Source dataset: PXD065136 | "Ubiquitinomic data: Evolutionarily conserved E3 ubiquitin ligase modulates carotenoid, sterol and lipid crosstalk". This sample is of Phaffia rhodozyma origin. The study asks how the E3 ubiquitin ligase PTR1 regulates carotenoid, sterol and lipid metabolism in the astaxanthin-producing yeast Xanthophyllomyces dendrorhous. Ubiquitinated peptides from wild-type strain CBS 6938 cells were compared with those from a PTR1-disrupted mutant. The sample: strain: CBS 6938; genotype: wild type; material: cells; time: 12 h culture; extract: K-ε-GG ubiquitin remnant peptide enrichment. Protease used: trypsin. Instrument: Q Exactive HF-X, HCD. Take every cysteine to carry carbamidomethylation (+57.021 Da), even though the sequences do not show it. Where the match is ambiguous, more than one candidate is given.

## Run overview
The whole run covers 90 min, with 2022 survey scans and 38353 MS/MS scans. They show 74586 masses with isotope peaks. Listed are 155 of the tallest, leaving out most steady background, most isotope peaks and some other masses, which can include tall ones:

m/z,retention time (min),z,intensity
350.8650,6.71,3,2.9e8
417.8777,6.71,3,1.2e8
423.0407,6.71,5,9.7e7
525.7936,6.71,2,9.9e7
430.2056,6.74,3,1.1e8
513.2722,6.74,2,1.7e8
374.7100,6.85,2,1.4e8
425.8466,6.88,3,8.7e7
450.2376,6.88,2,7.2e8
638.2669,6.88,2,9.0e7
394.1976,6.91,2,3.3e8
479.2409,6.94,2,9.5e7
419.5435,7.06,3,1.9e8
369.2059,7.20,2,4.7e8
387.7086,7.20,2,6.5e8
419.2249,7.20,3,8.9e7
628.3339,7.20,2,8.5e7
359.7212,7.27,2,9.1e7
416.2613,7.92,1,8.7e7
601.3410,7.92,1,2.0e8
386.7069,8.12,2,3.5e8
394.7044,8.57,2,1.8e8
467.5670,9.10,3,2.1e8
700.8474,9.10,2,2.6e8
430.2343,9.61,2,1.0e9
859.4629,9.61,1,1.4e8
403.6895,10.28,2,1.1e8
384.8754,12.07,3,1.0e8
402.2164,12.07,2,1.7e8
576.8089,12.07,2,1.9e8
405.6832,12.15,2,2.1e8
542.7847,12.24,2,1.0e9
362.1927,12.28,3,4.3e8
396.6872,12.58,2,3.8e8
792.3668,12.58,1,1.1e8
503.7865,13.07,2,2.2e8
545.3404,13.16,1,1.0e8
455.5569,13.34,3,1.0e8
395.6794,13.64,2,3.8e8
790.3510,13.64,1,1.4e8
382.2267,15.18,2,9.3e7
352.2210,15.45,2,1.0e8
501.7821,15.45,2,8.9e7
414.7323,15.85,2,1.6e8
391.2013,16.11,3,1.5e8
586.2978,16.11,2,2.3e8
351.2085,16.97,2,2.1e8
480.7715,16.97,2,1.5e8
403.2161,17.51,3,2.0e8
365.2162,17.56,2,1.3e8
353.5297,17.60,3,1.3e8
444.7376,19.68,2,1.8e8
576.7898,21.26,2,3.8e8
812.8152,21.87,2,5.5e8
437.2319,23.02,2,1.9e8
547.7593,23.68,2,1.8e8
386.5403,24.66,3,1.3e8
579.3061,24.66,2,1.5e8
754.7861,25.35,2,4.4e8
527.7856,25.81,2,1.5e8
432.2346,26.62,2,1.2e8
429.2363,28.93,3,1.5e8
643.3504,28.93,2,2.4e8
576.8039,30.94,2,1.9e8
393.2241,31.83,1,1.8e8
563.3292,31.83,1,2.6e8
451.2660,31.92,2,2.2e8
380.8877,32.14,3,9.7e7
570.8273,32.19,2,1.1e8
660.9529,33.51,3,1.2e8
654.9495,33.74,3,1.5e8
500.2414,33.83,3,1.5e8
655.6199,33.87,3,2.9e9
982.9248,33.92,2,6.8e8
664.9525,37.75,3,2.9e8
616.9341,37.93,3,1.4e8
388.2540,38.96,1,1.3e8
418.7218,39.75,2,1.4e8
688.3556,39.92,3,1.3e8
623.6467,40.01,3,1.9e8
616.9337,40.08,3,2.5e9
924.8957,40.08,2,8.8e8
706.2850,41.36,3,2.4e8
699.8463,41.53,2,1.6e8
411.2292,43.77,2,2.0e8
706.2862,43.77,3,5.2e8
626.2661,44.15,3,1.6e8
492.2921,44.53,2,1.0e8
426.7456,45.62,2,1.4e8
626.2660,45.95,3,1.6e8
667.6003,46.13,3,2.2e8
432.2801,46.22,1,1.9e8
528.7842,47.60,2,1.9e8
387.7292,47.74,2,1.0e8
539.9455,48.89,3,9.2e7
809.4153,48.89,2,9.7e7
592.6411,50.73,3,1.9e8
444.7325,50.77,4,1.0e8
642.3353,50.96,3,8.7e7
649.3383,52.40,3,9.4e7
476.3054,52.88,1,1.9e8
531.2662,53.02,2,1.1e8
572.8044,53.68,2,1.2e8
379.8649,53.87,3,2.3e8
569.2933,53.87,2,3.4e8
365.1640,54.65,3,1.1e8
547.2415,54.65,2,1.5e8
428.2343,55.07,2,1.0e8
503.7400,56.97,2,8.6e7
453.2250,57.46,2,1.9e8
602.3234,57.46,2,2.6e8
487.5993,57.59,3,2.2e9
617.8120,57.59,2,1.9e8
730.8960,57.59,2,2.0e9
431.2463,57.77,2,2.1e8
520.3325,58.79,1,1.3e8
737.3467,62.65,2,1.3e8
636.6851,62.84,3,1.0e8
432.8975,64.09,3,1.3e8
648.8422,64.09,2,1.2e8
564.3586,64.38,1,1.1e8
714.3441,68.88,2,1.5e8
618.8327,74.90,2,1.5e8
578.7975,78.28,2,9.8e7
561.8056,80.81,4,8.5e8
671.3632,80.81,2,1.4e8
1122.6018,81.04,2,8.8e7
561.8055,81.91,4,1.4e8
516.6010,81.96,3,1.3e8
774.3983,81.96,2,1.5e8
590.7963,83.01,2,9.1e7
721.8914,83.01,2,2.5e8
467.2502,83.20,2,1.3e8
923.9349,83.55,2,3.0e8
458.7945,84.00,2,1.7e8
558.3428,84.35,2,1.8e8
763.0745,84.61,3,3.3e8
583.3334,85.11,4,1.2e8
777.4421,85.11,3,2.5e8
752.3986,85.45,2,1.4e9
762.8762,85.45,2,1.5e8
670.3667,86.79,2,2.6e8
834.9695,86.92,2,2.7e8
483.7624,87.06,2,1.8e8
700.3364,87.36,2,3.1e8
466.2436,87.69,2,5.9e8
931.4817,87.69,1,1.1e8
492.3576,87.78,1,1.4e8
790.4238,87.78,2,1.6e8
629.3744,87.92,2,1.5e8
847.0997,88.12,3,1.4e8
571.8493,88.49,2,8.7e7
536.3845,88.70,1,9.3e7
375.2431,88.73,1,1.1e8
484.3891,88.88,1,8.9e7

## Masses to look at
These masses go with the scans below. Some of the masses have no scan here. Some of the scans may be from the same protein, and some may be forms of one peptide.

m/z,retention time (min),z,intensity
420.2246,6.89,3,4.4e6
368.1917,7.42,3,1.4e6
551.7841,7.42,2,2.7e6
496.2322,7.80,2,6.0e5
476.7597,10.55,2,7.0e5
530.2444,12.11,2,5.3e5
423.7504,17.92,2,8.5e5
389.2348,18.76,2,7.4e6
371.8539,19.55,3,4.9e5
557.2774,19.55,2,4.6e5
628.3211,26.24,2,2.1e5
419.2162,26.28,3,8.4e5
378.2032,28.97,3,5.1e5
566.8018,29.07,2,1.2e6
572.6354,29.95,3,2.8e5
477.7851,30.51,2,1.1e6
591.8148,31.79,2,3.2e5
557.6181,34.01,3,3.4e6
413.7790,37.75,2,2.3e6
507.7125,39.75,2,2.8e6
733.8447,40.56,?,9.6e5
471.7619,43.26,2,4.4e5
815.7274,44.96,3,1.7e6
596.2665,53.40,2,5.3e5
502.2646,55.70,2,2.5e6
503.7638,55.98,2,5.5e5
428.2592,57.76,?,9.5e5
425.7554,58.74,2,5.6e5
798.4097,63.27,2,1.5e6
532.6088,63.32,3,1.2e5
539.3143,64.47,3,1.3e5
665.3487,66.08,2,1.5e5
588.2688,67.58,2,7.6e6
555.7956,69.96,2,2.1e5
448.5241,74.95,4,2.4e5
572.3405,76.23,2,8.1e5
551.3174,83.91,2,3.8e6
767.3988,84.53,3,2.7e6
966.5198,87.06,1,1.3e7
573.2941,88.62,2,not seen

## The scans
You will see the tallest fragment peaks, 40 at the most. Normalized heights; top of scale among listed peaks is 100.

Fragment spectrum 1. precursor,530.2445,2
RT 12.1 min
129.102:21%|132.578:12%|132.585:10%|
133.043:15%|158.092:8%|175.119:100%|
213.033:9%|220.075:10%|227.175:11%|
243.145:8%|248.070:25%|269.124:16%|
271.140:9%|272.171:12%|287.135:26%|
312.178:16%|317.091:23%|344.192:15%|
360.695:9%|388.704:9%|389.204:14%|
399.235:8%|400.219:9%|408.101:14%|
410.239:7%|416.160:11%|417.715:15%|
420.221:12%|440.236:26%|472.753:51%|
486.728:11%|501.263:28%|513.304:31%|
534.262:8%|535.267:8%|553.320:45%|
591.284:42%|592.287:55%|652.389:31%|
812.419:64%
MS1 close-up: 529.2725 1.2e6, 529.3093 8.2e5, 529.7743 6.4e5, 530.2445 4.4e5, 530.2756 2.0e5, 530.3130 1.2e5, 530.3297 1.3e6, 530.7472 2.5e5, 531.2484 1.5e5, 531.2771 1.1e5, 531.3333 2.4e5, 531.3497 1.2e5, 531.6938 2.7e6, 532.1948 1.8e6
Peak identities: 175.119 y1 | 312.178 y2 | 440.236 y3 | 553.320 y4 | 652.389 y5 | 812.419 y6 | 486.728 y7++ | 248.070 b2 | 408.101 b3 | 158.092 y1-NH3 | 220.075 a2 | 133.043 imm. C(cam)
Best match: SCCVIQHR [high, 99%]
Source protein: Metallo-hydrolase oxidoreductase (A0A0F7SIP5, Phaffia rhodozyma)

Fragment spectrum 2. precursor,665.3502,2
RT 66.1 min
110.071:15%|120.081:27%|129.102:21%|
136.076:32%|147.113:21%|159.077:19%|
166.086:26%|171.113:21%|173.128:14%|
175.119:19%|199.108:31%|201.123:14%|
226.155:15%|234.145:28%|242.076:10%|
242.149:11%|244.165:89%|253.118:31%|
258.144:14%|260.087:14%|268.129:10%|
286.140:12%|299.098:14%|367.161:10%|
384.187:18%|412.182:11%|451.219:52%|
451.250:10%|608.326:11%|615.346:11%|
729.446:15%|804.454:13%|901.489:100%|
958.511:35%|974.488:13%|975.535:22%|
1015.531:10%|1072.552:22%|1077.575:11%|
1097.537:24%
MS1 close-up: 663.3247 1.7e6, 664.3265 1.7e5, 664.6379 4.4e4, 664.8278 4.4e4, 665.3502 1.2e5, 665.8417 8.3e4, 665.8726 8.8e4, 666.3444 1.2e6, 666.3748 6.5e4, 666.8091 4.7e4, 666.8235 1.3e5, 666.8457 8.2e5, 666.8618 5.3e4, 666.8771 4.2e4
Peak identities: 166.086 y1 | 253.118 y2 | 901.489 y8 | 451.250 y8++ | 1015.531 y9 | 1072.552 y10 | 258.144 b3 | 1077.575 b11 | 412.182 b5-NH3 | 120.081 imm. F
Best match: SGLGNPNRPIASF [fairly high, 90%]
Source protein: Heat shock protein (A0A0F7SVV0, Phaffia rhodozyma)

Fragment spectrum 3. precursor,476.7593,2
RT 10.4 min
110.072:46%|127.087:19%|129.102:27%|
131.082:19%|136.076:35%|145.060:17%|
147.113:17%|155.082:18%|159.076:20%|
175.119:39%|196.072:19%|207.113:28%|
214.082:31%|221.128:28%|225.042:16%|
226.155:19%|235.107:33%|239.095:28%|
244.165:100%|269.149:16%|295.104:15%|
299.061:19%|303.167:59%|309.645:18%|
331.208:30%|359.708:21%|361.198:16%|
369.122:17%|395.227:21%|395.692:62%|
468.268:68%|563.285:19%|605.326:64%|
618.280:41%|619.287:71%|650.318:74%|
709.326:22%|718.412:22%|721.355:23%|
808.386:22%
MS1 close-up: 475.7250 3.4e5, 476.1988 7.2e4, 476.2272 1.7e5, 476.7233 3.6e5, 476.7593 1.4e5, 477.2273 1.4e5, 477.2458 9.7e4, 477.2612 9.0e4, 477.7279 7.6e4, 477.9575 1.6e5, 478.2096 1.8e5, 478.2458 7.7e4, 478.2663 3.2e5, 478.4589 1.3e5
Peak identities: 175.119 y1 | 331.208 y3 | 468.268 y4 | 605.326 y5 | 303.167 y5++ | 718.412 y6 | 359.708 y6++ | 395.227 y7++ | 235.107 b2 | 207.113 a2 | 110.072 imm. H | 136.076 imm. Y
Best match: YAIHHGVR [high, 99%]
Source protein: Heat shock protein (A0A0F7SVV0, Phaffia rhodozyma)

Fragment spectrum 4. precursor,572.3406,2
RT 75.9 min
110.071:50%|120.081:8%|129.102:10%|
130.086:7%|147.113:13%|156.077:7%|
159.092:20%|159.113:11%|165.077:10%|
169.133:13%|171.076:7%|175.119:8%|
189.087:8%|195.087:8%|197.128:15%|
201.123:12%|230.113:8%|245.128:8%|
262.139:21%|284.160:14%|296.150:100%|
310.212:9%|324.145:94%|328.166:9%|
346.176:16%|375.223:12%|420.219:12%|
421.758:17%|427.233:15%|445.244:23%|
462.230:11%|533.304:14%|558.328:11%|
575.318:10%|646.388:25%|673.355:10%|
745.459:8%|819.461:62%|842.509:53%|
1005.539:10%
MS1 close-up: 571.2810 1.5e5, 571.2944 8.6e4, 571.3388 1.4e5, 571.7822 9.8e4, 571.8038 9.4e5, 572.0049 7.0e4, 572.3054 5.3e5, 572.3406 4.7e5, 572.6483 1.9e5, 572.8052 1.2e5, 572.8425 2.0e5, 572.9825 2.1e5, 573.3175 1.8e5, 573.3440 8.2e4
Peak identities: 175.119 y1 | 420.219 y4 | 533.304 y5 | 646.388 y6 | 745.459 y7 | 842.509 y8 | 421.758 y8++ | 189.087 b2 | 245.128 y2-NH3 | 171.076 b2-H2O | 284.160 b3-H2O | 310.212 int. LPV
Best match: STLPVLLSASR [high, 99%]
Source protein: Leukotriene-a4 hydrolase (A0A0F7SK11, Phaffia rhodozyma)

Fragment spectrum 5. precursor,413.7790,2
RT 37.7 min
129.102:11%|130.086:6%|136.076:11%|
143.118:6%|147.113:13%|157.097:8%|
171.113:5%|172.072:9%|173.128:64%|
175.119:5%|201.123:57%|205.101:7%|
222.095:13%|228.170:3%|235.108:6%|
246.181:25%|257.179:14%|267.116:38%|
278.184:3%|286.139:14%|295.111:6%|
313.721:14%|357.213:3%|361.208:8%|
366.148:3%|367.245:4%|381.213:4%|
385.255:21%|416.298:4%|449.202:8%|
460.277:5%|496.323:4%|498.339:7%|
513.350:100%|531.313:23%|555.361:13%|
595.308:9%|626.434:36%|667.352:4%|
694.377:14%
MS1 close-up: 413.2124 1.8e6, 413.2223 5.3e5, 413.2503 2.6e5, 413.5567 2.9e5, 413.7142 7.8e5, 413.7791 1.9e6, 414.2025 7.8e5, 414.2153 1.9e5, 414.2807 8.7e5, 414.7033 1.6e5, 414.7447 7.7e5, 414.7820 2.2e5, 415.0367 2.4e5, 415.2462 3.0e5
Peak identities: 147.113 y1 | 416.298 y3 | 513.350 y4 | 257.179 y4++ | 626.434 y5 | 313.721 y5++ | 201.123 b2 | 129.102 y1-H2O | 130.086 y1-NH3 | 496.323 y4-NH3 | 173.128 a2 | 367.245 int. PLR
Best match: SLLPLRK [fairly high, 90%]
Source protein: HMG box-containing protein (A0A0F7SJB8, Phaffia rhodozyma)
Probable co-eluting peptide: MYAVDVK, charge 2, m/z 413.21; its peaks: 246.181 y2 | 295.111 b2 | 361.208 y3 | 366.148 b3 | 460.277 y4 | 531.313 y5 | 694.377 y6

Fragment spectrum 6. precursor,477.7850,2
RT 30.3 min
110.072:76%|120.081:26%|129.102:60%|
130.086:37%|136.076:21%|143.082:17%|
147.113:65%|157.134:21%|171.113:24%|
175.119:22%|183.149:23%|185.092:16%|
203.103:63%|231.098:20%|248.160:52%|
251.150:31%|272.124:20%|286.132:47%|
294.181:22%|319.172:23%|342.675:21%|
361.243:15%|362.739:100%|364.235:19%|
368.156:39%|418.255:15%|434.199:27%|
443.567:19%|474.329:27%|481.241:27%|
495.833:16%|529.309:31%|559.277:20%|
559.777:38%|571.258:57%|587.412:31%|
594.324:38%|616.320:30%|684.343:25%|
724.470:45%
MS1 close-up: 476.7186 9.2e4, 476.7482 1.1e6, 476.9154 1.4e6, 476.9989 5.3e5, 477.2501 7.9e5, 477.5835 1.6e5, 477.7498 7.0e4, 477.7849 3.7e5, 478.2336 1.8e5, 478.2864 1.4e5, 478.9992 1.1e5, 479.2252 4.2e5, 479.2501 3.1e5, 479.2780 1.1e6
Peak identities: 147.113 y1 | 248.160 y2 | 361.243 y3 | 474.329 y4 | 587.412 y5 | 724.470 y6 | 362.739 y6++ | 231.098 b2 | 368.156 b3 | 481.241 b4 | 594.324 b5 | 129.102 y1-H2O | 130.086 y1-NH3 | 418.255 y7-H2O++ | 203.103 a2 | 251.150 int. HL | 364.235 int. HLL | 110.072 imm. H
Best match: TEHLLITK [high, 99%]
Source protein: YCII-related (A0A0F7SEQ9, Phaffia rhodozyma)

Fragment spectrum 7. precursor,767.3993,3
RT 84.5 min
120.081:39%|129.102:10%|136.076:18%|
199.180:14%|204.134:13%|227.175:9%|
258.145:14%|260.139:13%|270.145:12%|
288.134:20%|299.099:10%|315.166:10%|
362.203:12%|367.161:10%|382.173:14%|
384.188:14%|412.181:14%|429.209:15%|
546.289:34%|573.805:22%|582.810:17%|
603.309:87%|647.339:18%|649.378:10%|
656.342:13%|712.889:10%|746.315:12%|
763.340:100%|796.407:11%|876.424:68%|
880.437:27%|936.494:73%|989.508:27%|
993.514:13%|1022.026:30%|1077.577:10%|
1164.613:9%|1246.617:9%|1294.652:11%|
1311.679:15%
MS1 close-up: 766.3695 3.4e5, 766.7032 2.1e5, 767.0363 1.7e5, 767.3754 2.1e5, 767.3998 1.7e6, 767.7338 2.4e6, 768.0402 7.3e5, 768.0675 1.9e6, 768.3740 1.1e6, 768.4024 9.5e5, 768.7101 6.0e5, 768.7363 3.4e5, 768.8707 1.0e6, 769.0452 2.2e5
Relative to scan 2, this peptide measures about 970.49 Da heavier. Shared peaks include that scan's b3 and b11. Shifted by that mass, divided by the ion's charge: scan 2's y8++ to 936.494 (y18++ here).
Peak identities: 204.134 y2 | 362.203 y4 | 546.289 y6 | 603.309 y7 | 763.340 y8 | 382.173 y8++ | 876.424 y9 | 989.508 y10 | 1294.652 y13 | 936.494 y18++ | 993.514 y19++ | 1022.026 y20++ | 258.145 b3 | 315.166 b4 | 429.209 b5 | 796.407 b8 | 1077.577 b11 | 1164.613 b12 | 582.810 b12++ | 1311.679 b13 | 656.342 b13++ | 712.889 b14++ | 129.102 y1-H2O | 746.315 y8-NH3 | 412.181 b5-NH3 | 573.805 b12-H2O++ | 647.339 b13-H2O++ | 199.180 int. LL-CO | 227.175 int. LL | 649.378 int. PNRPIA | 120.081 imm. F
Best match: SGLGNPNRPIASFLLCGPSGTGK [high, 99%]
Source protein: Heat shock protein (A0A0F7SVV0, Phaffia rhodozyma)

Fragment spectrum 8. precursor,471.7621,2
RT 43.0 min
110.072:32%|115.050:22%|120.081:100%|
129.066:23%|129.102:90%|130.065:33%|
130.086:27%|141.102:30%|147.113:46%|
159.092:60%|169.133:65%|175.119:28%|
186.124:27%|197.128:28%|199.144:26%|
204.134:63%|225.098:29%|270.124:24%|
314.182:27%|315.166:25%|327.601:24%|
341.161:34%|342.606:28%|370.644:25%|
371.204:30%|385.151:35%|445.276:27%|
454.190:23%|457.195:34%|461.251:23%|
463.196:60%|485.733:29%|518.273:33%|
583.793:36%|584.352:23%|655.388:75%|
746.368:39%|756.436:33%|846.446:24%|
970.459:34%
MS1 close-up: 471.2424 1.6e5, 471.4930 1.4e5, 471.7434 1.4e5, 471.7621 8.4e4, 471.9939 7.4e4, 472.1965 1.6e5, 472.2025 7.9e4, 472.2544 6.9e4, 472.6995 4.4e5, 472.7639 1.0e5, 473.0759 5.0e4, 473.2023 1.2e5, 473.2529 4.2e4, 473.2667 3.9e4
Peak identities: 175.119 y1 | 584.352 y5 | 655.388 y6 | 756.436 y7 | 270.124 b2-H2O | 341.161 b3-H2O | 159.092 imm. W
Best match: WTAIPAQR [high, 98%]
Source protein: Heat shock protein (A0A0F7SVV0, Phaffia rhodozyma)

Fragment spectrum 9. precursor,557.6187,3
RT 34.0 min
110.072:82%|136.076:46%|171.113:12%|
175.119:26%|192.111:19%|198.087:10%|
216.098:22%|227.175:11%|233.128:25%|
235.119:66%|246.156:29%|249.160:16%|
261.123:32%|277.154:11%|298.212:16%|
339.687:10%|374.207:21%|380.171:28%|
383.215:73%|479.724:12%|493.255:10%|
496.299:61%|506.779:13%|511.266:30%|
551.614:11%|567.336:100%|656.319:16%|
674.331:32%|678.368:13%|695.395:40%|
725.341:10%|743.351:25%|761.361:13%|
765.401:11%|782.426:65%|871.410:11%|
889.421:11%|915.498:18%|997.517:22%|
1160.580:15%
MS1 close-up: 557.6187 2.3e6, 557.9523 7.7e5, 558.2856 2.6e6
Peak identities: 175.119 y1 | 246.156 y2 | 383.215 y3 | 192.111 y3++ | 496.299 y4 | 567.336 y5 | 695.395 y6 | 782.426 y7 | 997.517 y9 | 1160.580 y10 | 235.119 b2 | 511.266 b4 | 674.331 b5 | 761.361 b6 | 889.421 b7 | 678.368 y6-NH3 | 339.687 y6-NH3++ | 765.401 y7-NH3 | 380.171 b3-H2O | 493.255 b4-H2O | 656.319 b5-H2O | 743.351 b6-H2O | 871.410 b7-H2O | 479.724 b8-H2O++ | 551.614 parent-H2O+++ | 198.087 int. SQ-H2O | 216.098 int. SQ | 233.128 int. PY-CO | 249.160 int. YL-CO | 261.123 int. PY | 277.154 int. YL | 374.207 int. PYL | 110.072 imm. H | 136.076 imm. Y
Best match: HPYLYSQSQAIHAR [high, 99%]
Source protein: Leukotriene-a4 hydrolase (A0A0F7SK11, Phaffia rhodozyma)

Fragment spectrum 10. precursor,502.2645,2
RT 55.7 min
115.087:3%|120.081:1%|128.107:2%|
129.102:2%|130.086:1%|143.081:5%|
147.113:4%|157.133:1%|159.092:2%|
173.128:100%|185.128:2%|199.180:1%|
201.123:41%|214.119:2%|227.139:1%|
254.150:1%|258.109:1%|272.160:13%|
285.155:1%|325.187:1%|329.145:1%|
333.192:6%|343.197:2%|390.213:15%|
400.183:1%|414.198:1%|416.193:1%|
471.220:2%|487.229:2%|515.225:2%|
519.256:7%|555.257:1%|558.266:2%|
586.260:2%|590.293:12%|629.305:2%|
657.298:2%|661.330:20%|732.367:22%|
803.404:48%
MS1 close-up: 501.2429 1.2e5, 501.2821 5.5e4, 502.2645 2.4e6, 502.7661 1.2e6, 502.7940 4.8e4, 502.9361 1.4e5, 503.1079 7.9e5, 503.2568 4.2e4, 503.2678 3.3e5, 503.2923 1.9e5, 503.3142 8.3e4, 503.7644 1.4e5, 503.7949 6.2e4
Peak identities: 147.113 y1 | 333.192 y2 | 390.213 y3 | 519.256 y4 | 590.293 y5 | 661.330 y6 | 732.367 y7 | 803.404 y8 | 201.123 b2 | 272.160 b3 | 343.197 b4 | 129.102 y1-H2O | 130.086 y1-NH3 | 254.150 b3-H2O | 325.187 b4-H2O | 173.128 a2 | 115.087 int. AA-CO | 143.081 int. AA | 157.133 int. LA-CO | 185.128 int. LA | 214.119 int. AAA | 258.109 int. AEG | 285.155 int. AAAA | 329.145 int. AAEG | 159.092 imm. W
Best match: SLAAAAEGWK [high, 99%]
Source protein: HMG box-containing protein (A0A0F7SJB8, Phaffia rhodozyma)

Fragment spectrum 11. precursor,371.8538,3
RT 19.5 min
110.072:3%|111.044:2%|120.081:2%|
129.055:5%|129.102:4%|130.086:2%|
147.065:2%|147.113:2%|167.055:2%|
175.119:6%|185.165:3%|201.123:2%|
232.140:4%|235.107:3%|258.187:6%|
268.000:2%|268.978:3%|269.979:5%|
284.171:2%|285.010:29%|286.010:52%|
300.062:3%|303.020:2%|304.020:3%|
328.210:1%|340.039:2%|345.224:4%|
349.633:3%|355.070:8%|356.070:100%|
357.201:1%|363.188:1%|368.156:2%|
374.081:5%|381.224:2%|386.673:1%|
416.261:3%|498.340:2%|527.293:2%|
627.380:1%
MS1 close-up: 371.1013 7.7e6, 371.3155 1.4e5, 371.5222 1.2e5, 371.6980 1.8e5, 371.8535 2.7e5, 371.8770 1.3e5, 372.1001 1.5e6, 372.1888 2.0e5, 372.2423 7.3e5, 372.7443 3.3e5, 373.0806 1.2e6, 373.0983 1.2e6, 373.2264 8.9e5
Peak identities: 175.119 y1 | 232.140 y2 | 345.224 y3 | 416.261 y4 | 368.156 b3 | 527.293 y5-NH3 | 110.072 imm. H
Best match: TEHMAQAIGR [fairly high, 90%]
Source protein: Metallo-hydrolase oxidoreductase (A0A0F7SIP5, Phaffia rhodozyma)

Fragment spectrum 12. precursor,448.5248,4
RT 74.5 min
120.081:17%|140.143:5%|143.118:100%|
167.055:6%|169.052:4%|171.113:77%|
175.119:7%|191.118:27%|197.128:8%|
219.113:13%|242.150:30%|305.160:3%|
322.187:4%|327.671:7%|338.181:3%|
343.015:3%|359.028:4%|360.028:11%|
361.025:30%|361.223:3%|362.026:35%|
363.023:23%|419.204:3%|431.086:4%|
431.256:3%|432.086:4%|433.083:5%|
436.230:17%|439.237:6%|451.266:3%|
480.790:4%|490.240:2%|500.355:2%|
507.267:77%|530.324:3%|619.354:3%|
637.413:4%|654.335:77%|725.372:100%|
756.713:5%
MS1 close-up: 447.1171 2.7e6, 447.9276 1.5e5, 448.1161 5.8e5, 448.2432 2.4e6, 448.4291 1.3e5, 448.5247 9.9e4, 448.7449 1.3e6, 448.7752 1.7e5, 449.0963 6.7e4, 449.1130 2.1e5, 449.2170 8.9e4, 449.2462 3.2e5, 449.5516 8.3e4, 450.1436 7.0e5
Peak identities: 175.119 y1 | 500.355 y4 | 637.413 y5 | 431.256 y7++ | 480.790 y8++ | 530.324 y9++ | 338.181 b3 | 451.266 b4 | 619.354 b6
Best match: TVHLPALVVSHHILVR [fairly high, 90%]
Source protein: Conserved oligomeric Golgi complex subunit 5 (A0A0F7SE45, Phaffia rhodozyma)
Probable co-eluting peptide: GLAFANFR, charge 2, m/z 448.24; its peaks: 171.113 b2 | 242.150 b3 | 322.187 y2 | 436.230 y3 | 507.267 y4 | 654.335 y5 | 725.372 y6

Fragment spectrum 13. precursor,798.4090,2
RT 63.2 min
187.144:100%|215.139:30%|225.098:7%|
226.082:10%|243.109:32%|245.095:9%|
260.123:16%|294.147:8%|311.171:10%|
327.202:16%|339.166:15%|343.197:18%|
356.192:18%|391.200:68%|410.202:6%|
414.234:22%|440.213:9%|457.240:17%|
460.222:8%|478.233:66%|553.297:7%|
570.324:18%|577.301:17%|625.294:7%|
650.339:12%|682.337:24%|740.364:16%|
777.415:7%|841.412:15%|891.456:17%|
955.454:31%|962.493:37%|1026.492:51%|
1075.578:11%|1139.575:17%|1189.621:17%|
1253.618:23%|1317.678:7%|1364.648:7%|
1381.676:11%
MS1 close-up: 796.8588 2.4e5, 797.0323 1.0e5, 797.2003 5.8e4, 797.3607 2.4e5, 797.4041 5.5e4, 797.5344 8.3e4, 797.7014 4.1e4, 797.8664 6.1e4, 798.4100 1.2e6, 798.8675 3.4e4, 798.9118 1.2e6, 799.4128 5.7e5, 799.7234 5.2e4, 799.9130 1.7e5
Peak identities: 294.147 y2 | 391.200 y3 | 478.233 y4 | 577.301 y5 | 740.364 y6 | 841.412 y7 | 955.454 y8 | 1026.492 y9 | 1139.575 y10 | 1253.618 y11 | 1381.676 y12 | 215.139 b2 | 343.197 b3 | 457.240 b4 | 570.324 b5 | 327.202 y3-CH4SO | 414.234 y4-CH4SO | 460.222 y4-H2O | 777.415 y7-CH4SO | 891.456 y8-CH4SO | 962.493 y9-CH4SO | 1075.578 y10-CH4SO | 1189.621 y11-CH4SO | 1317.678 y12-CH4SO | 1364.648 y12-NH3 | 682.337 y12-H2O++ | 440.213 b4-NH3 | 553.297 b5-NH3 | 187.144 a2 | 243.109 int. QN | 245.095 int. PM(+15.99) | 356.192 int. IQN
Best match: TIQNLANTYVSPM(+15.99)K [high, 99%]
Source protein: HMG box-containing protein (A0A0F7SJB8, Phaffia rhodozyma)

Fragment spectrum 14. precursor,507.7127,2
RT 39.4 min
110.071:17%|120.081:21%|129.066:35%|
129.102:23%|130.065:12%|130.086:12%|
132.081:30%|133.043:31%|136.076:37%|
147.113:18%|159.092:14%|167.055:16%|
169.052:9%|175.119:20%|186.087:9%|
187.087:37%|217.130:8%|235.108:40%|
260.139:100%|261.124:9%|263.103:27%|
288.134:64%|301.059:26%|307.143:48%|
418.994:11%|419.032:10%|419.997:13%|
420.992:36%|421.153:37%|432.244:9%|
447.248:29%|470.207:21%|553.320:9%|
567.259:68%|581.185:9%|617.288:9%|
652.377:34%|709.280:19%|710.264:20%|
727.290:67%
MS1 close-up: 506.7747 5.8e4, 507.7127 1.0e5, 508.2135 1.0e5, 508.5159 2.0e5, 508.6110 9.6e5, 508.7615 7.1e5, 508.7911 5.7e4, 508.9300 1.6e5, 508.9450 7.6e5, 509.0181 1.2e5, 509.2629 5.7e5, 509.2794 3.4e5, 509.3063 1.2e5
Peak identities: 147.113 y1 | 307.143 y2 | 470.207 y3 | 567.259 y4 | 727.290 y5 | 288.134 b2 | 129.102 y1-H2O | 130.086 y1-NH3 | 710.264 y5-NH3 | 260.139 a2 | 261.124 int. PY | 421.153 int. CPY | 581.185 int. CPYC | 133.043 imm. C(cam) | 136.076 imm. Y | 159.092 imm. W
Best match: TWCPYCK [high, 99%]
Source protein: Glutaredoxin and related proteins (A0A0F7SHF7, Phaffia rhodozyma)

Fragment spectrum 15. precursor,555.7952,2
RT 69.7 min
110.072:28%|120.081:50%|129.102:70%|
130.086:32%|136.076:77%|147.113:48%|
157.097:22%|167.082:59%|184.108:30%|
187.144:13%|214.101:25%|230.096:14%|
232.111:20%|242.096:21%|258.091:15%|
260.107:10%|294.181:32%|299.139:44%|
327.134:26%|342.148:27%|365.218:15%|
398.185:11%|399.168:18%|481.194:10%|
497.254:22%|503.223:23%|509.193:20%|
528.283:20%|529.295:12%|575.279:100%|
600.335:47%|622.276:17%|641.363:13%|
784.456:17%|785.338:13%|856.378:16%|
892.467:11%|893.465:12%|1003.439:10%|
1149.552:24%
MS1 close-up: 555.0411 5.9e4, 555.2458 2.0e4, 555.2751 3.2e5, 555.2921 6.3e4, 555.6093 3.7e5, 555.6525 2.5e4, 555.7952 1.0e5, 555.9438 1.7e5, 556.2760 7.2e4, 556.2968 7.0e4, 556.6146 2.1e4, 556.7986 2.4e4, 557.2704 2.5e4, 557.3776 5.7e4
Peak identities: 147.113 y1 | 600.335 y5 | 784.456 y7 | 327.134 b2 | 129.102 y1-H2O | 130.086 y1-NH3 | 299.139 a2 | 136.076 imm. Y
Best match: YYAIPDLQK [fairly high, 90%]
Source protein: Heat shock protein (A0A0F7SVV0, Phaffia rhodozyma)

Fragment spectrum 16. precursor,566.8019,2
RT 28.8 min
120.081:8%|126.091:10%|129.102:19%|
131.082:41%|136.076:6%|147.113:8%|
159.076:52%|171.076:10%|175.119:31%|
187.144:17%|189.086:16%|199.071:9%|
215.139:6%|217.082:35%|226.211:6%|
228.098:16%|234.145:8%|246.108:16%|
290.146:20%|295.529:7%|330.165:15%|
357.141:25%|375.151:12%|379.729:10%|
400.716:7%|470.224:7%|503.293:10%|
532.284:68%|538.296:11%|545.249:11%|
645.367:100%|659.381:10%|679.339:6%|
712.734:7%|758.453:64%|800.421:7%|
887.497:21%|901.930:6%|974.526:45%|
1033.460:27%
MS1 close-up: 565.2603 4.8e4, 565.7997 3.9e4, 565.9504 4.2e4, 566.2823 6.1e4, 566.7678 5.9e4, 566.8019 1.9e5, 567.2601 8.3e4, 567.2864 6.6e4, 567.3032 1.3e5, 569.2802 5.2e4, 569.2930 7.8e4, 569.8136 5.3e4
Peak identities: 175.119 y1 | 290.146 y2 | 532.284 y3 | 645.367 y4 | 758.453 y5 | 379.729 y5++ | 887.497 y6 | 974.526 y7 | 159.076 b2 | 246.108 b3 | 375.151 b4 | 228.098 b3-H2O | 357.141 b4-H2O | 470.224 b5-H2O | 131.082 a2 | 189.086 int. SE-CO | 199.071 int. SE-H2O | 217.082 int. SE | 330.165 int. SEL
Best match: SASELLK(+114.04)DR [high, 99%]
Source protein: Uncharacterized protein (A0A0F7SMB3, Phaffia rhodozyma)

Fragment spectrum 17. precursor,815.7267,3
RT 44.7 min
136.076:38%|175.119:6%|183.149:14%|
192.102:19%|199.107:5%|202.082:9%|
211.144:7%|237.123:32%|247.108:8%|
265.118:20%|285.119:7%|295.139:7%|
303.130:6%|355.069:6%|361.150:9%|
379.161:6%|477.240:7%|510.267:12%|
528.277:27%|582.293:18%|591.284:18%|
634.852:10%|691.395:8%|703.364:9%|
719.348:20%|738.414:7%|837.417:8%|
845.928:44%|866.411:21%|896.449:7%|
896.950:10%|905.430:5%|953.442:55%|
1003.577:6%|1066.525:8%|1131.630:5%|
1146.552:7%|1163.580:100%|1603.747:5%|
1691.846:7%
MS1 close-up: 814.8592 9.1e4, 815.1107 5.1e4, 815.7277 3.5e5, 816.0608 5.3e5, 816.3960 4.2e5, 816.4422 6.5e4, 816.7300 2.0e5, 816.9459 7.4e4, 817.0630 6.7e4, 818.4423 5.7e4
Peak identities: 175.119 y1 | 477.240 y4 | 591.284 y5 | 719.348 y6 | 866.411 y7 | 953.442 y8 | 1066.525 y9 | 1163.580 y10 | 582.293 y10++ | 703.364 y11++ | 845.928 y14++ | 896.449 y15++ | 265.118 b2 | 379.161 b3 | 1146.552 y10-NH3 | 837.417 y14-NH3++ | 247.108 b2-H2O | 361.150 b3-H2O | 237.123 a2 | 183.149 int. PI-CO | 199.107 int. TP | 202.082 int. NS | 211.144 int. PI | 285.119 int. TNS-H2O | 303.130 int. TNS | 528.277 int. PTSK(+114.04) | 738.414 int. PTSK(+114.04)PI | 136.076 imm. Y | 896.950 y15++ iso1
Best match: YTNSTSTPTSK(+114.04)PISFQNTNSR [high, 99%]
Source protein: Uncharacterized protein (A0A0F7SMB3, Phaffia rhodozyma)

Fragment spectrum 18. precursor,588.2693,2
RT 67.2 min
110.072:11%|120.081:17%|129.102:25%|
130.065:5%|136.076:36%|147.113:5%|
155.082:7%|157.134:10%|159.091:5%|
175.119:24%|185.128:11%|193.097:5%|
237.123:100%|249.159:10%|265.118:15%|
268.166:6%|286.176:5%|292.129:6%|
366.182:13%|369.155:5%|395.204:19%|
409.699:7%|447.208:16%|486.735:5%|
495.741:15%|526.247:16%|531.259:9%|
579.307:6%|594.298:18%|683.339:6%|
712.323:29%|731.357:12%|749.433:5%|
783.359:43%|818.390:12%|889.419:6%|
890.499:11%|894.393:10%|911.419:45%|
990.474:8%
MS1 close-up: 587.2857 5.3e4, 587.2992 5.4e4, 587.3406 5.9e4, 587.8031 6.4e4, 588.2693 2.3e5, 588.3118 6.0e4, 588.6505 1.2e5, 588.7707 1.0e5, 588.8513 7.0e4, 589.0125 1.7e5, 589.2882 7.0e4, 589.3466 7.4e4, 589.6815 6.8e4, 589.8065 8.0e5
Peak identities: 175.119 y1 | 395.204 y3 | 526.247 y4 | 712.323 y5 | 783.359 y6 | 911.419 y7 | 265.118 b2 | 894.393 y7-NH3 | 237.123 a2 | 292.129 int. YQ | 136.076 imm. Y | 159.091 imm. W
Best match: TYQAWMGYR [high, 99%]
Source protein: ATP-dependent RNA helicase (A0A0F7SMH9, Phaffia rhodozyma)

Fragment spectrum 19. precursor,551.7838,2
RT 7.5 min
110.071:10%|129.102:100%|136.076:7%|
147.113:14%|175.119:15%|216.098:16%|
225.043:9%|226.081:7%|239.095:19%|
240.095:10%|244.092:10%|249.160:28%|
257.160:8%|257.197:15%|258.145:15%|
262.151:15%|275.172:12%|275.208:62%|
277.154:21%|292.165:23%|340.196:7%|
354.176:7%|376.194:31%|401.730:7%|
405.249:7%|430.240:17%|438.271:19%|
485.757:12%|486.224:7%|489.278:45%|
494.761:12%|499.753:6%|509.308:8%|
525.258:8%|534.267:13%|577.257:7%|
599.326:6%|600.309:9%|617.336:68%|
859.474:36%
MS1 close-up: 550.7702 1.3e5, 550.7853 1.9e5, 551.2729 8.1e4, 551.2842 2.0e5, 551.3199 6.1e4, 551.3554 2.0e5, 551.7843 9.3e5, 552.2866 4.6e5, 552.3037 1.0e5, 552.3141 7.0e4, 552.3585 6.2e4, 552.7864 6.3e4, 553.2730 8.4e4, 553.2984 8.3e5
Peak identities: 175.119 y1 | 262.151 y2 | 376.194 y3 | 489.278 y4 | 617.336 y5 | 859.474 y6 | 430.240 y6++ | 494.761 y7++ | 244.092 b2 | 599.326 y5-H2O | 600.309 y5-NH3 | 485.757 y7-H2O++ | 226.081 b2-H2O | 216.098 a2
Best match: NEK(+114.04)QLNSR [high, 99%]
Source protein: ATP-dependent RNA helicase (A0A0F7SMH9, Phaffia rhodozyma)

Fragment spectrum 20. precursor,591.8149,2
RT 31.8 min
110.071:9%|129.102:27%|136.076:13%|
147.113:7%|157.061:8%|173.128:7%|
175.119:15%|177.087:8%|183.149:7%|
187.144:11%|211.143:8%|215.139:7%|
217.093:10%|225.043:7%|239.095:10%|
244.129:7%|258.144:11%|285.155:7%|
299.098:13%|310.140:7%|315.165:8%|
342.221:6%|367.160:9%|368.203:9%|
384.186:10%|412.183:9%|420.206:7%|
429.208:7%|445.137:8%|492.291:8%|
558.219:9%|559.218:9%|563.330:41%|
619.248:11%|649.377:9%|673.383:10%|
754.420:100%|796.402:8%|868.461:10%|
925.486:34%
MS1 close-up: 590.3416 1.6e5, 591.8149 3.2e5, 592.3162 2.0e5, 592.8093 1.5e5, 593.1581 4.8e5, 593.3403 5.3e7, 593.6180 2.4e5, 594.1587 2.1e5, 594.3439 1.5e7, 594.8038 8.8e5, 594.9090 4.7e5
Compared with scan 2, this peptide measures about 147.07 Da lighter. Shared peaks include that scan's b3. Shifted by that mass: that scan's y8 to 754.420 (y7 here), y9 to 868.461 (y8 here), y10 to 925.486 (y9 here).
Peak identities: 177.087 y2 | 754.420 y7 | 868.461 y8 | 925.486 y9 | 258.144 b3 | 315.165 b4 | 429.208 b5 | 796.402 b8 | 412.183 b5-NH3 | 285.155 int. LGN | 368.203 int. PNR | 649.377 int. PNRPIA
Best match: SGLGNPNRPIAS [fairly high, 85%]
Source protein: Heat shock protein (A0A0F7SVV0, Phaffia rhodozyma)

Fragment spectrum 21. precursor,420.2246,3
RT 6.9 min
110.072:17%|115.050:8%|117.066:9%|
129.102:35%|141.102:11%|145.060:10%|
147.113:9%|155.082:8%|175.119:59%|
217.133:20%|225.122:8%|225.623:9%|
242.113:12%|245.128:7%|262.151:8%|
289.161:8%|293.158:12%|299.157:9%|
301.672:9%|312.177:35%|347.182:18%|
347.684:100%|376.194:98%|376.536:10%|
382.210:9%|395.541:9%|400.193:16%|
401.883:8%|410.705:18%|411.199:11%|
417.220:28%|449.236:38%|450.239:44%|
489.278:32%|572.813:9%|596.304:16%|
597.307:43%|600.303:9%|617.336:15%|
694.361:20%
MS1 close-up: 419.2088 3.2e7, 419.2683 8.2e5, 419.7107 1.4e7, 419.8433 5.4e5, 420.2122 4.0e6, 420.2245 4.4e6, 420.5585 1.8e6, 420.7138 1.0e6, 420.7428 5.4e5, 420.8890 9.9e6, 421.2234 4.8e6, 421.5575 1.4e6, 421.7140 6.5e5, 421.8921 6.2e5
Compared with scan 19, this peptide measures about 156.10 Da heavier. The peaks in common include that scan's y1, y2, y3, y4 and y5. Shifted by that mass: scan 19's b2 to 400.193 (b3 here).
Peak identities: 175.119 y1 | 262.151 y2 | 376.194 y3 | 489.278 y4 | 617.336 y5 | 400.193 b3 | 245.128 y2-NH3
Best match: RNEK(+114.04)QLNSR [high, 99%]
Source protein: ATP-dependent RNA helicase (A0A0F7SMH9, Phaffia rhodozyma)

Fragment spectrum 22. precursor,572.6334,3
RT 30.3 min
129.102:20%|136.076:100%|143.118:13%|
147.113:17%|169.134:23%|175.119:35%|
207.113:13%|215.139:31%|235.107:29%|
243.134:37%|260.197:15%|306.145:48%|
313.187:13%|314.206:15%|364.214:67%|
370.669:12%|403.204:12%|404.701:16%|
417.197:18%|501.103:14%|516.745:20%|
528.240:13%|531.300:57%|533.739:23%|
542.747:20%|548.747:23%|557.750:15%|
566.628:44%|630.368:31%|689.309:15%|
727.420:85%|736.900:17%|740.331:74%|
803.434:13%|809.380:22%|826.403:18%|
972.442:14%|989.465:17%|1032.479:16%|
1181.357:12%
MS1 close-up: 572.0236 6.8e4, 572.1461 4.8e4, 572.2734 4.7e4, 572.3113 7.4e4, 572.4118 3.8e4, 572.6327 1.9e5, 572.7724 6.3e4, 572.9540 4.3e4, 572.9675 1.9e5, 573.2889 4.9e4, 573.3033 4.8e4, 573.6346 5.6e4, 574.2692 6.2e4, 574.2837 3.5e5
Peak identities: 175.119 y1 | 531.300 y3 | 630.368 y4 | 727.420 y5 | 364.214 y5++ | 736.900 y11++ | 826.403 b7 | 989.465 b8 | 809.380 b7-NH3 | 404.701 b7-H2O++ | 972.442 b8-NH3 | 566.628 parent-H2O+++ | 136.076 imm. Y
Best match: QDIRPESYPVNK(+114.04)R [fairly high, 90%]
Source protein: ATP-dependent RNA helicase (A0A0F7SMH9, Phaffia rhodozyma)

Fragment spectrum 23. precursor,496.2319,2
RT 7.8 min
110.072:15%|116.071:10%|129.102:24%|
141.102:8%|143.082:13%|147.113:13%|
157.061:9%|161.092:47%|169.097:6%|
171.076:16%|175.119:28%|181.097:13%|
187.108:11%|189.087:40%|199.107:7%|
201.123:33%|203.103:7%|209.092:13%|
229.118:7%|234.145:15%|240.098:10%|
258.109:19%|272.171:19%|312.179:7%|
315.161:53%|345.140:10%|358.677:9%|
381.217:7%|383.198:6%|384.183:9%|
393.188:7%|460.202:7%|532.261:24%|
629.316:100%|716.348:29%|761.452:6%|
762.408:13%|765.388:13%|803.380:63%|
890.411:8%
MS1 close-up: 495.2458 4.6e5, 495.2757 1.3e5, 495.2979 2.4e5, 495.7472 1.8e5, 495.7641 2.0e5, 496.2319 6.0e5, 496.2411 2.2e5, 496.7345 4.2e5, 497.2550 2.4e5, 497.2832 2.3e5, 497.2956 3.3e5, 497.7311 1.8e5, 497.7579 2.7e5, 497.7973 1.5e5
Peak identities: 175.119 y1 | 312.179 y2 | 532.261 y4 | 629.316 y5 | 315.161 y5++ | 716.348 y6 | 358.677 y6++ | 803.380 y7 | 890.411 y8 | 189.087 b2 | 460.202 b5 | 393.188 y7-H2O++ | 171.076 b2-H2O | 258.109 b3-H2O | 345.140 b4-H2O | 161.092 a2 | 110.072 imm. H
Best match: TSSSPGYHR [high, 99%]
Source protein: WD40/YVTN repeat-like-containing domain (A0A0F7SN23, Phaffia rhodozyma)

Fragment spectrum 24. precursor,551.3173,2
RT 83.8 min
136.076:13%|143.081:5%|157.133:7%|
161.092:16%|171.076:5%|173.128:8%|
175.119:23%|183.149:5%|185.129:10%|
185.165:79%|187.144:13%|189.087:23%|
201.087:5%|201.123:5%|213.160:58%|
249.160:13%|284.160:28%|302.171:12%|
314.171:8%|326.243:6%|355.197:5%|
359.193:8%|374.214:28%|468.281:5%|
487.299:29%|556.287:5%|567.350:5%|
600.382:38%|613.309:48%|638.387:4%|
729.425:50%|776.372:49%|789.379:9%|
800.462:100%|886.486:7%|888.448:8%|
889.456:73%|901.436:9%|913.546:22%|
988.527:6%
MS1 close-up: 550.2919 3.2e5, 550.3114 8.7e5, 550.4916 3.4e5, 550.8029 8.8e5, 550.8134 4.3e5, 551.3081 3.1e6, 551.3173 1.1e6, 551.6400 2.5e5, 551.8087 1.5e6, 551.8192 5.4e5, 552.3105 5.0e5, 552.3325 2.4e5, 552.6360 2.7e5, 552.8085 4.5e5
Peak identities: 175.119 y1 | 374.214 y3 | 487.299 y4 | 600.382 y5 | 729.425 y6 | 800.462 y7 | 913.546 y8 | 189.087 b2 | 302.171 b3 | 171.076 b2-H2O | 284.160 b3-H2O | 355.197 b4-H2O | 161.092 a2 | 157.133 int. IA-CO | 173.128 int. SI-CO | 185.129 int. IA | 201.087 int. AE | 201.123 int. SI | 314.171 int. IAE
Best match: TSIAELLAQR [high, 99%]
Source protein: Heat shock protein (A0A0F7SVV0, Phaffia rhodozyma)

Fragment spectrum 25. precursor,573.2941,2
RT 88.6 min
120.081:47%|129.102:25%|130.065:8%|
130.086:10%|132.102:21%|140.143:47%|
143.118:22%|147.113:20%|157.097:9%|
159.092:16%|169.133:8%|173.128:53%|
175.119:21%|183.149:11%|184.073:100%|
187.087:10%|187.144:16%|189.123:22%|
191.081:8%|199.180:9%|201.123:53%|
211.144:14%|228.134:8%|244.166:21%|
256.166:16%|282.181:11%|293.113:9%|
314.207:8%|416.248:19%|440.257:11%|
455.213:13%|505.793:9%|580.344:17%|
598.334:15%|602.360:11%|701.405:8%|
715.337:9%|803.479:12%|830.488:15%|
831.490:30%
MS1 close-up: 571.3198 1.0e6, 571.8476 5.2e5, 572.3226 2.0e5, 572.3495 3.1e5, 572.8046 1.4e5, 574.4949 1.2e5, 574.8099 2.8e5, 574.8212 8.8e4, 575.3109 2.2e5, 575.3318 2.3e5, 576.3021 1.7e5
Peak identities: none made
Best match: unidentified

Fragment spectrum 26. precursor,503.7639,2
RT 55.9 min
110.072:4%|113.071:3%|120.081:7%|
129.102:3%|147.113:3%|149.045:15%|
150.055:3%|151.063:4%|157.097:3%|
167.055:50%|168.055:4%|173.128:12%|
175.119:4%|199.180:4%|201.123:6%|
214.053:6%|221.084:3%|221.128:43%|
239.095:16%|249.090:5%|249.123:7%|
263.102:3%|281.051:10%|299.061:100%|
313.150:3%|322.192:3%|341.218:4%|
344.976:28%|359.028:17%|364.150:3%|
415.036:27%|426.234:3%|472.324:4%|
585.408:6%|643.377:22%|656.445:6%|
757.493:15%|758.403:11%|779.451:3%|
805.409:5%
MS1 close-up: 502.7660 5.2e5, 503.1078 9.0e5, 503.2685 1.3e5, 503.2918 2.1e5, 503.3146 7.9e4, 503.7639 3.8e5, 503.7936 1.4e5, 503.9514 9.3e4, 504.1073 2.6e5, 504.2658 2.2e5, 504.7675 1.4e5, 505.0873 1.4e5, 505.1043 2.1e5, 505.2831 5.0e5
Peak identities: 147.113 y1 | 643.377 y6 | 322.192 y6++ | 758.403 y7 | 249.123 b2 | 364.150 b3 | 129.102 y1-H2O | 201.123 y2-NH3 | 221.128 a2 | 313.150 int. PSQ | 426.234 int. PSQL | 120.081 imm. F
Best match: TFDPSQLAK [fairly high, 90%]
Source protein: Conserved oligomeric Golgi complex subunit 5 (A0A0F7SE45, Phaffia rhodozyma)

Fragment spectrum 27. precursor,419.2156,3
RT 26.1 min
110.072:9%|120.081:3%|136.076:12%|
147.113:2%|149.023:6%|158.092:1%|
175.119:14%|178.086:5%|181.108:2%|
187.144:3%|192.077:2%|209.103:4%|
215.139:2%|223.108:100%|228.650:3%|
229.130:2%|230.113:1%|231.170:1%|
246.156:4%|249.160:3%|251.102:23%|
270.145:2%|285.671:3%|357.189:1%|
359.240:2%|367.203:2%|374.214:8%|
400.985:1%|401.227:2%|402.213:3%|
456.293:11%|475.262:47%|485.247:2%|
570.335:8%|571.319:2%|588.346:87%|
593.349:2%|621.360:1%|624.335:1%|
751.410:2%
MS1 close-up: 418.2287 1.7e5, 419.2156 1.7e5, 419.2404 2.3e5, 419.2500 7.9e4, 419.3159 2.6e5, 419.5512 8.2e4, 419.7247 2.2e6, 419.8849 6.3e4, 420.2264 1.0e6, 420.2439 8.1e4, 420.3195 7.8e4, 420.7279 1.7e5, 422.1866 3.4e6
Peak identities: 175.119 y1 | 246.156 y2 | 359.240 y3 | 456.293 y4 | 228.650 y4++ | 593.349 y5 | 209.103 b2 | 158.092 y1-NH3 | 229.130 y2-NH3 | 181.108 a2 | 110.072 imm. H | 120.081 imm. F | 136.076 imm. Y
Best match: AHSGFYHPIAR [high, 99%]
Source protein: Leukotriene-a4 hydrolase (A0A0F7SK11, Phaffia rhodozyma)

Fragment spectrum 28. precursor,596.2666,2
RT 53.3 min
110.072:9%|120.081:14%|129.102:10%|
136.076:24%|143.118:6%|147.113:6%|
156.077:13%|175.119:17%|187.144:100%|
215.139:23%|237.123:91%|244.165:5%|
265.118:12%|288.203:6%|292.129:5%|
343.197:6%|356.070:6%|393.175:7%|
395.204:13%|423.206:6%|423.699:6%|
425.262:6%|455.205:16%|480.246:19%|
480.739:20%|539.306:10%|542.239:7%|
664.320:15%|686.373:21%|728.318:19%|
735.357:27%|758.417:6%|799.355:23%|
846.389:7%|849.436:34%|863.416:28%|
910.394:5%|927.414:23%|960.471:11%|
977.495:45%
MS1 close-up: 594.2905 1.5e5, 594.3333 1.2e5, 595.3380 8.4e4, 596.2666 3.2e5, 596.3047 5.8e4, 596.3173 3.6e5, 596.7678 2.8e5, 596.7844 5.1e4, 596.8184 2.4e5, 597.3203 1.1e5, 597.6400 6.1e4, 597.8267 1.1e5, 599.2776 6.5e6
Against scan 18, the neutral mass is about 15.99 Da heavier. Shared peaks include that scan's b2, y1 and y3. Moved by the same mass: scan 18's y4 to 542.239, y5 to 728.318, y6 to 799.355, y7 to 927.414.
Peak identities: 175.119 y1 | 395.204 y3 | 542.239 y4 | 728.318 y5 | 799.355 y6 | 927.414 y7 | 265.118 b2 | 393.175 b3 | 664.320 y5-CH4SO | 735.357 y6-CH4SO | 863.416 y7-CH4SO | 910.394 y7-NH3 | 237.123 a2 | 136.076 imm. Y
Best match: TYQAWM(+15.99)GYR [high, 99%]
Source protein: ATP-dependent RNA helicase (A0A0F7SMH9, Phaffia rhodozyma)

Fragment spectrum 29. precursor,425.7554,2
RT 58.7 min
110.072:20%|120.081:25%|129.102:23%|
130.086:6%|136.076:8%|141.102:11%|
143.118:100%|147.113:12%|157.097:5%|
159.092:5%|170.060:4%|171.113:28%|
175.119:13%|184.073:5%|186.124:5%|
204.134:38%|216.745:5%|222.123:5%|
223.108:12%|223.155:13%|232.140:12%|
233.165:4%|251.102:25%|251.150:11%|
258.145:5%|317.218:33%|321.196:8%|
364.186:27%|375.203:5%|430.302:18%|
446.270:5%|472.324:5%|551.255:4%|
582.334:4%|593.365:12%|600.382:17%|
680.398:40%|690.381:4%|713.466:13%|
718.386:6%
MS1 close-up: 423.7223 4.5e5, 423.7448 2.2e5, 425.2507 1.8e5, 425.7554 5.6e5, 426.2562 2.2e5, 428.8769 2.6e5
Peak identities: 147.113 y1 | 204.134 y2 | 317.218 y3 | 430.302 y4 | 593.365 y5 | 680.398 y6 | 171.113 b2 | 258.145 b3 | 129.102 y1-H2O | 130.086 y1-NH3 | 186.124 y2-H2O | 143.118 a2 | 223.108 int. SY-CO | 251.102 int. SY | 364.186 int. LSY | 136.076 imm. Y
Best match: GLSYIIGK [high, 99%]
Source protein: Leukotriene-a4 hydrolase (A0A0F7SK11, Phaffia rhodozyma)

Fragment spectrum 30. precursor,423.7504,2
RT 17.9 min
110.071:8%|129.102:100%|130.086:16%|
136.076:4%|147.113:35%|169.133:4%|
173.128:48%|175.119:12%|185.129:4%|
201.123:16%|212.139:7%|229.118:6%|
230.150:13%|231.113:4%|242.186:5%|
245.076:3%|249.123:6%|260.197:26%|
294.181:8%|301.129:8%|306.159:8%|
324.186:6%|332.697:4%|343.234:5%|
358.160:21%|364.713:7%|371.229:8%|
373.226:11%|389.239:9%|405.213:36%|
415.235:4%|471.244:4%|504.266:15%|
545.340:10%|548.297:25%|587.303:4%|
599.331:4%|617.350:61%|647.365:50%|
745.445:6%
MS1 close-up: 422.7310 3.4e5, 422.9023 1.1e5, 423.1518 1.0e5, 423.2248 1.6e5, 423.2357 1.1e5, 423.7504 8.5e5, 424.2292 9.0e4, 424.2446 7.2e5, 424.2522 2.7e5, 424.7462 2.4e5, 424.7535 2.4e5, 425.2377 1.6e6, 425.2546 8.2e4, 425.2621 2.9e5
Peak identities: 147.113 y1 | 260.197 y2 | 389.239 y3 | 504.266 y4 | 617.350 y5 | 745.445 y6 | 373.226 y6++ | 230.150 b2 | 343.234 b3 | 587.303 b5 | 129.102 y1-H2O | 130.086 y1-NH3 | 242.186 y2-H2O | 371.229 y3-H2O | 364.713 y6-NH3++ | 212.139 b2-H2O | 415.235 parent-NH3++ | 358.160 int. IDE | 471.244 int. IDEL
Best match: TKIDELK [high, 99%]
Source protein: Heat shock protein (A0A0F7SVV0, Phaffia rhodozyma)

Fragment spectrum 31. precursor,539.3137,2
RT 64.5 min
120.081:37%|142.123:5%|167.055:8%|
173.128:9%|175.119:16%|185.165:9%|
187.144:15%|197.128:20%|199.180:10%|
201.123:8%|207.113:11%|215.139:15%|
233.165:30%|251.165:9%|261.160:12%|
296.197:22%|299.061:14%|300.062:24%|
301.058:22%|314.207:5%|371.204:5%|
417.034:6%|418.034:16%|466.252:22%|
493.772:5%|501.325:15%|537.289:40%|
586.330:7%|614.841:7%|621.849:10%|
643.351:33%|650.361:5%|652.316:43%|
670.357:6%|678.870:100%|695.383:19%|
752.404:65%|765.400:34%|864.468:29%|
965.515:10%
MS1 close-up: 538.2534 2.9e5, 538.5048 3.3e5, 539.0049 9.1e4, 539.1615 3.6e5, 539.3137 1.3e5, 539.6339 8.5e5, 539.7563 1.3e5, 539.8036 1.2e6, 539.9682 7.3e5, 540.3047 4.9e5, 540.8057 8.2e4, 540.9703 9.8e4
Peak identities: none made
Best match: unassigned

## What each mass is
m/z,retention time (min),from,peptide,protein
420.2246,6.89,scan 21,RNEK(+114.04)QLNSR,ATP-dependent RNA helicase (A0A0F7SMH9)
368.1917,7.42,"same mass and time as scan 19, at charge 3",NEK(+114.04)QLNSR,ATP-dependent RNA helicase (A0A0F7SMH9)
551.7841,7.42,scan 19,NEK(+114.04)QLNSR,ATP-dependent RNA helicase (A0A0F7SMH9)
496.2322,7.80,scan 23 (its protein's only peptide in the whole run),TSSSPGYHR,WD40/YVTN repeat-like-containing domain (A0A0F7SN23) (rests on one peptide)
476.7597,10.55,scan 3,YAIHHGVR,Heat shock protein (A0A0F7SVV0)
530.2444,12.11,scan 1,SCCVIQHR,Metallo-hydrolase oxidoreductase (A0A0F7SIP5)
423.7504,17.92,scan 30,TKIDELK,Heat shock protein (A0A0F7SVV0)
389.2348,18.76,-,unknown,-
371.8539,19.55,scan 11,TEHMAQAIGR,Metallo-hydrolase oxidoreductase (A0A0F7SIP5)
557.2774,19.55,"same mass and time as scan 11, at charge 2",TEHMAQAIGR,Metallo-hydrolase oxidoreductase (A0A0F7SIP5)
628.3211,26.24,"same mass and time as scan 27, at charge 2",AHSGFYHPIAR,Leukotriene-a4 hydrolase (A0A0F7SK11)
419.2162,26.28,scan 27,AHSGFYHPIAR,Leukotriene-a4 hydrolase (A0A0F7SK11)
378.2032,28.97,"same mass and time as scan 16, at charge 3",SASELLK(+114.04)DR,Uncharacterized protein (A0A0F7SMB3)
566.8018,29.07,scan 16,SASELLK(+114.04)DR,Uncharacterized protein (A0A0F7SMB3)
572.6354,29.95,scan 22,QDIRPESYPVNK(+114.04)R,ATP-dependent RNA helicase (A0A0F7SMH9)
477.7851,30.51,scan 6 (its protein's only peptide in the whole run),TEHLLITK,YCII-related (A0A0F7SEQ9) (rests on one peptide)
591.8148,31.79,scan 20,SGLGNPNRPIAS,Heat shock protein (A0A0F7SVV0)
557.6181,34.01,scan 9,HPYLYSQSQAIHAR,Leukotriene-a4 hydrolase (A0A0F7SK11)
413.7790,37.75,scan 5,SLLPLRK,HMG box-containing protein (A0A0F7SJB8)
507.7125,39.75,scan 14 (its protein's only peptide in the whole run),TWCPYCK,Glutaredoxin and related proteins (A0A0F7SHF7) (rests on one peptide)
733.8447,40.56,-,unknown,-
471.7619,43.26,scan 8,WTAIPAQR,Heat shock protein (A0A0F7SVV0)
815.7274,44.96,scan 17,YTNSTSTPTSK(+114.04)PISFQNTNSR,Uncharacterized protein (A0A0F7SMB3)
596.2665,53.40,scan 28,TYQAWM(+15.99)GYR,ATP-dependent RNA helicase (A0A0F7SMH9)
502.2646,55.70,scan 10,SLAAAAEGWK,HMG box-containing protein (A0A0F7SJB8)
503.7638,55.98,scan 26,TFDPSQLAK,Conserved oligomeric Golgi complex subunit 5 (A0A0F7SE45)
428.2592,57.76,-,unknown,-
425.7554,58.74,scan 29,GLSYIIGK,Leukotriene-a4 hydrolase (A0A0F7SK11)
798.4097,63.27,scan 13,TIQNLANTYVSPM(+15.99)K,HMG box-containing protein (A0A0F7SJB8)
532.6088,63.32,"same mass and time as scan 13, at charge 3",TIQNLANTYVSPM(+15.99)K,HMG box-containing protein (A0A0F7SJB8)
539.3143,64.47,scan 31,unknown,-
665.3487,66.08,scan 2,SGLGNPNRPIASF,Heat shock protein (A0A0F7SVV0)
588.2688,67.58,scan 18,TYQAWMGYR,ATP-dependent RNA helicase (A0A0F7SMH9)
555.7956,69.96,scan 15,YYAIPDLQK,Heat shock protein (A0A0F7SVV0)
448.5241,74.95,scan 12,TVHLPALVVSHHILVR,Conserved oligomeric Golgi complex subunit 5 (A0A0F7SE45)
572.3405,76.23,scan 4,STLPVLLSASR,Leukotriene-a4 hydrolase (A0A0F7SK11)
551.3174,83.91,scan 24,TSIAELLAQR,Heat shock protein (A0A0F7SVV0)
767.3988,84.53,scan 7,SGLGNPNRPIASFLLCGPSGTGK,Heat shock protein (A0A0F7SVV0)
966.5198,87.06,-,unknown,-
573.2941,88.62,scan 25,unknown,-

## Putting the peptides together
- Scans 1 and 11: 2 peptides of Metallo-hydrolase oxidoreductase (A0A0F7SIP5, Phaffia rhodozyma). These scans cover residues 51-58 and 493-502 of its 866 residues.
- Scans 2, 3, 7, 8, 15, 20, 24 and 30: 8 peptides of Heat shock protein (A0A0F7SVV0, Phaffia rhodozyma). These scans cover residues 229-238, 376-383, 496-502, 522-530, 566-573 and 612-634 of its 908 residues.
- Scans 4, 9, 27 and 29: 4 peptides of Leukotriene-a4 hydrolase (A0A0F7SK11, Phaffia rhodozyma). These scans cover residues 141-154, 175-185, 363-370 and 625-635 of its 646 residues.
- Scans 5, 10 and 13: 3 peptides of HMG box-containing protein (A0A0F7SJB8, Phaffia rhodozyma). These scans cover residues 10-23, 58-67 and 123-129 of its 178 residues.
- Scans 12 and 26: 2 peptides of Conserved oligomeric Golgi complex subunit 5 (A0A0F7SE45, Phaffia rhodozyma). These scans cover residues 315-323 and 790-805 of its 880 residues.
- Scans 16 and 17: 2 peptides of Uncharacterized protein (A0A0F7SMB3, Phaffia rhodozyma). These scans cover residues 60-80 and 425-433 of its 735 residues.
- Scans 18, 19, 21, 22 and 28: 4 peptides of ATP-dependent RNA helicase (A0A0F7SMH9, Phaffia rhodozyma). These scans cover residues 380-400 and 963-971 of its 1107 residues.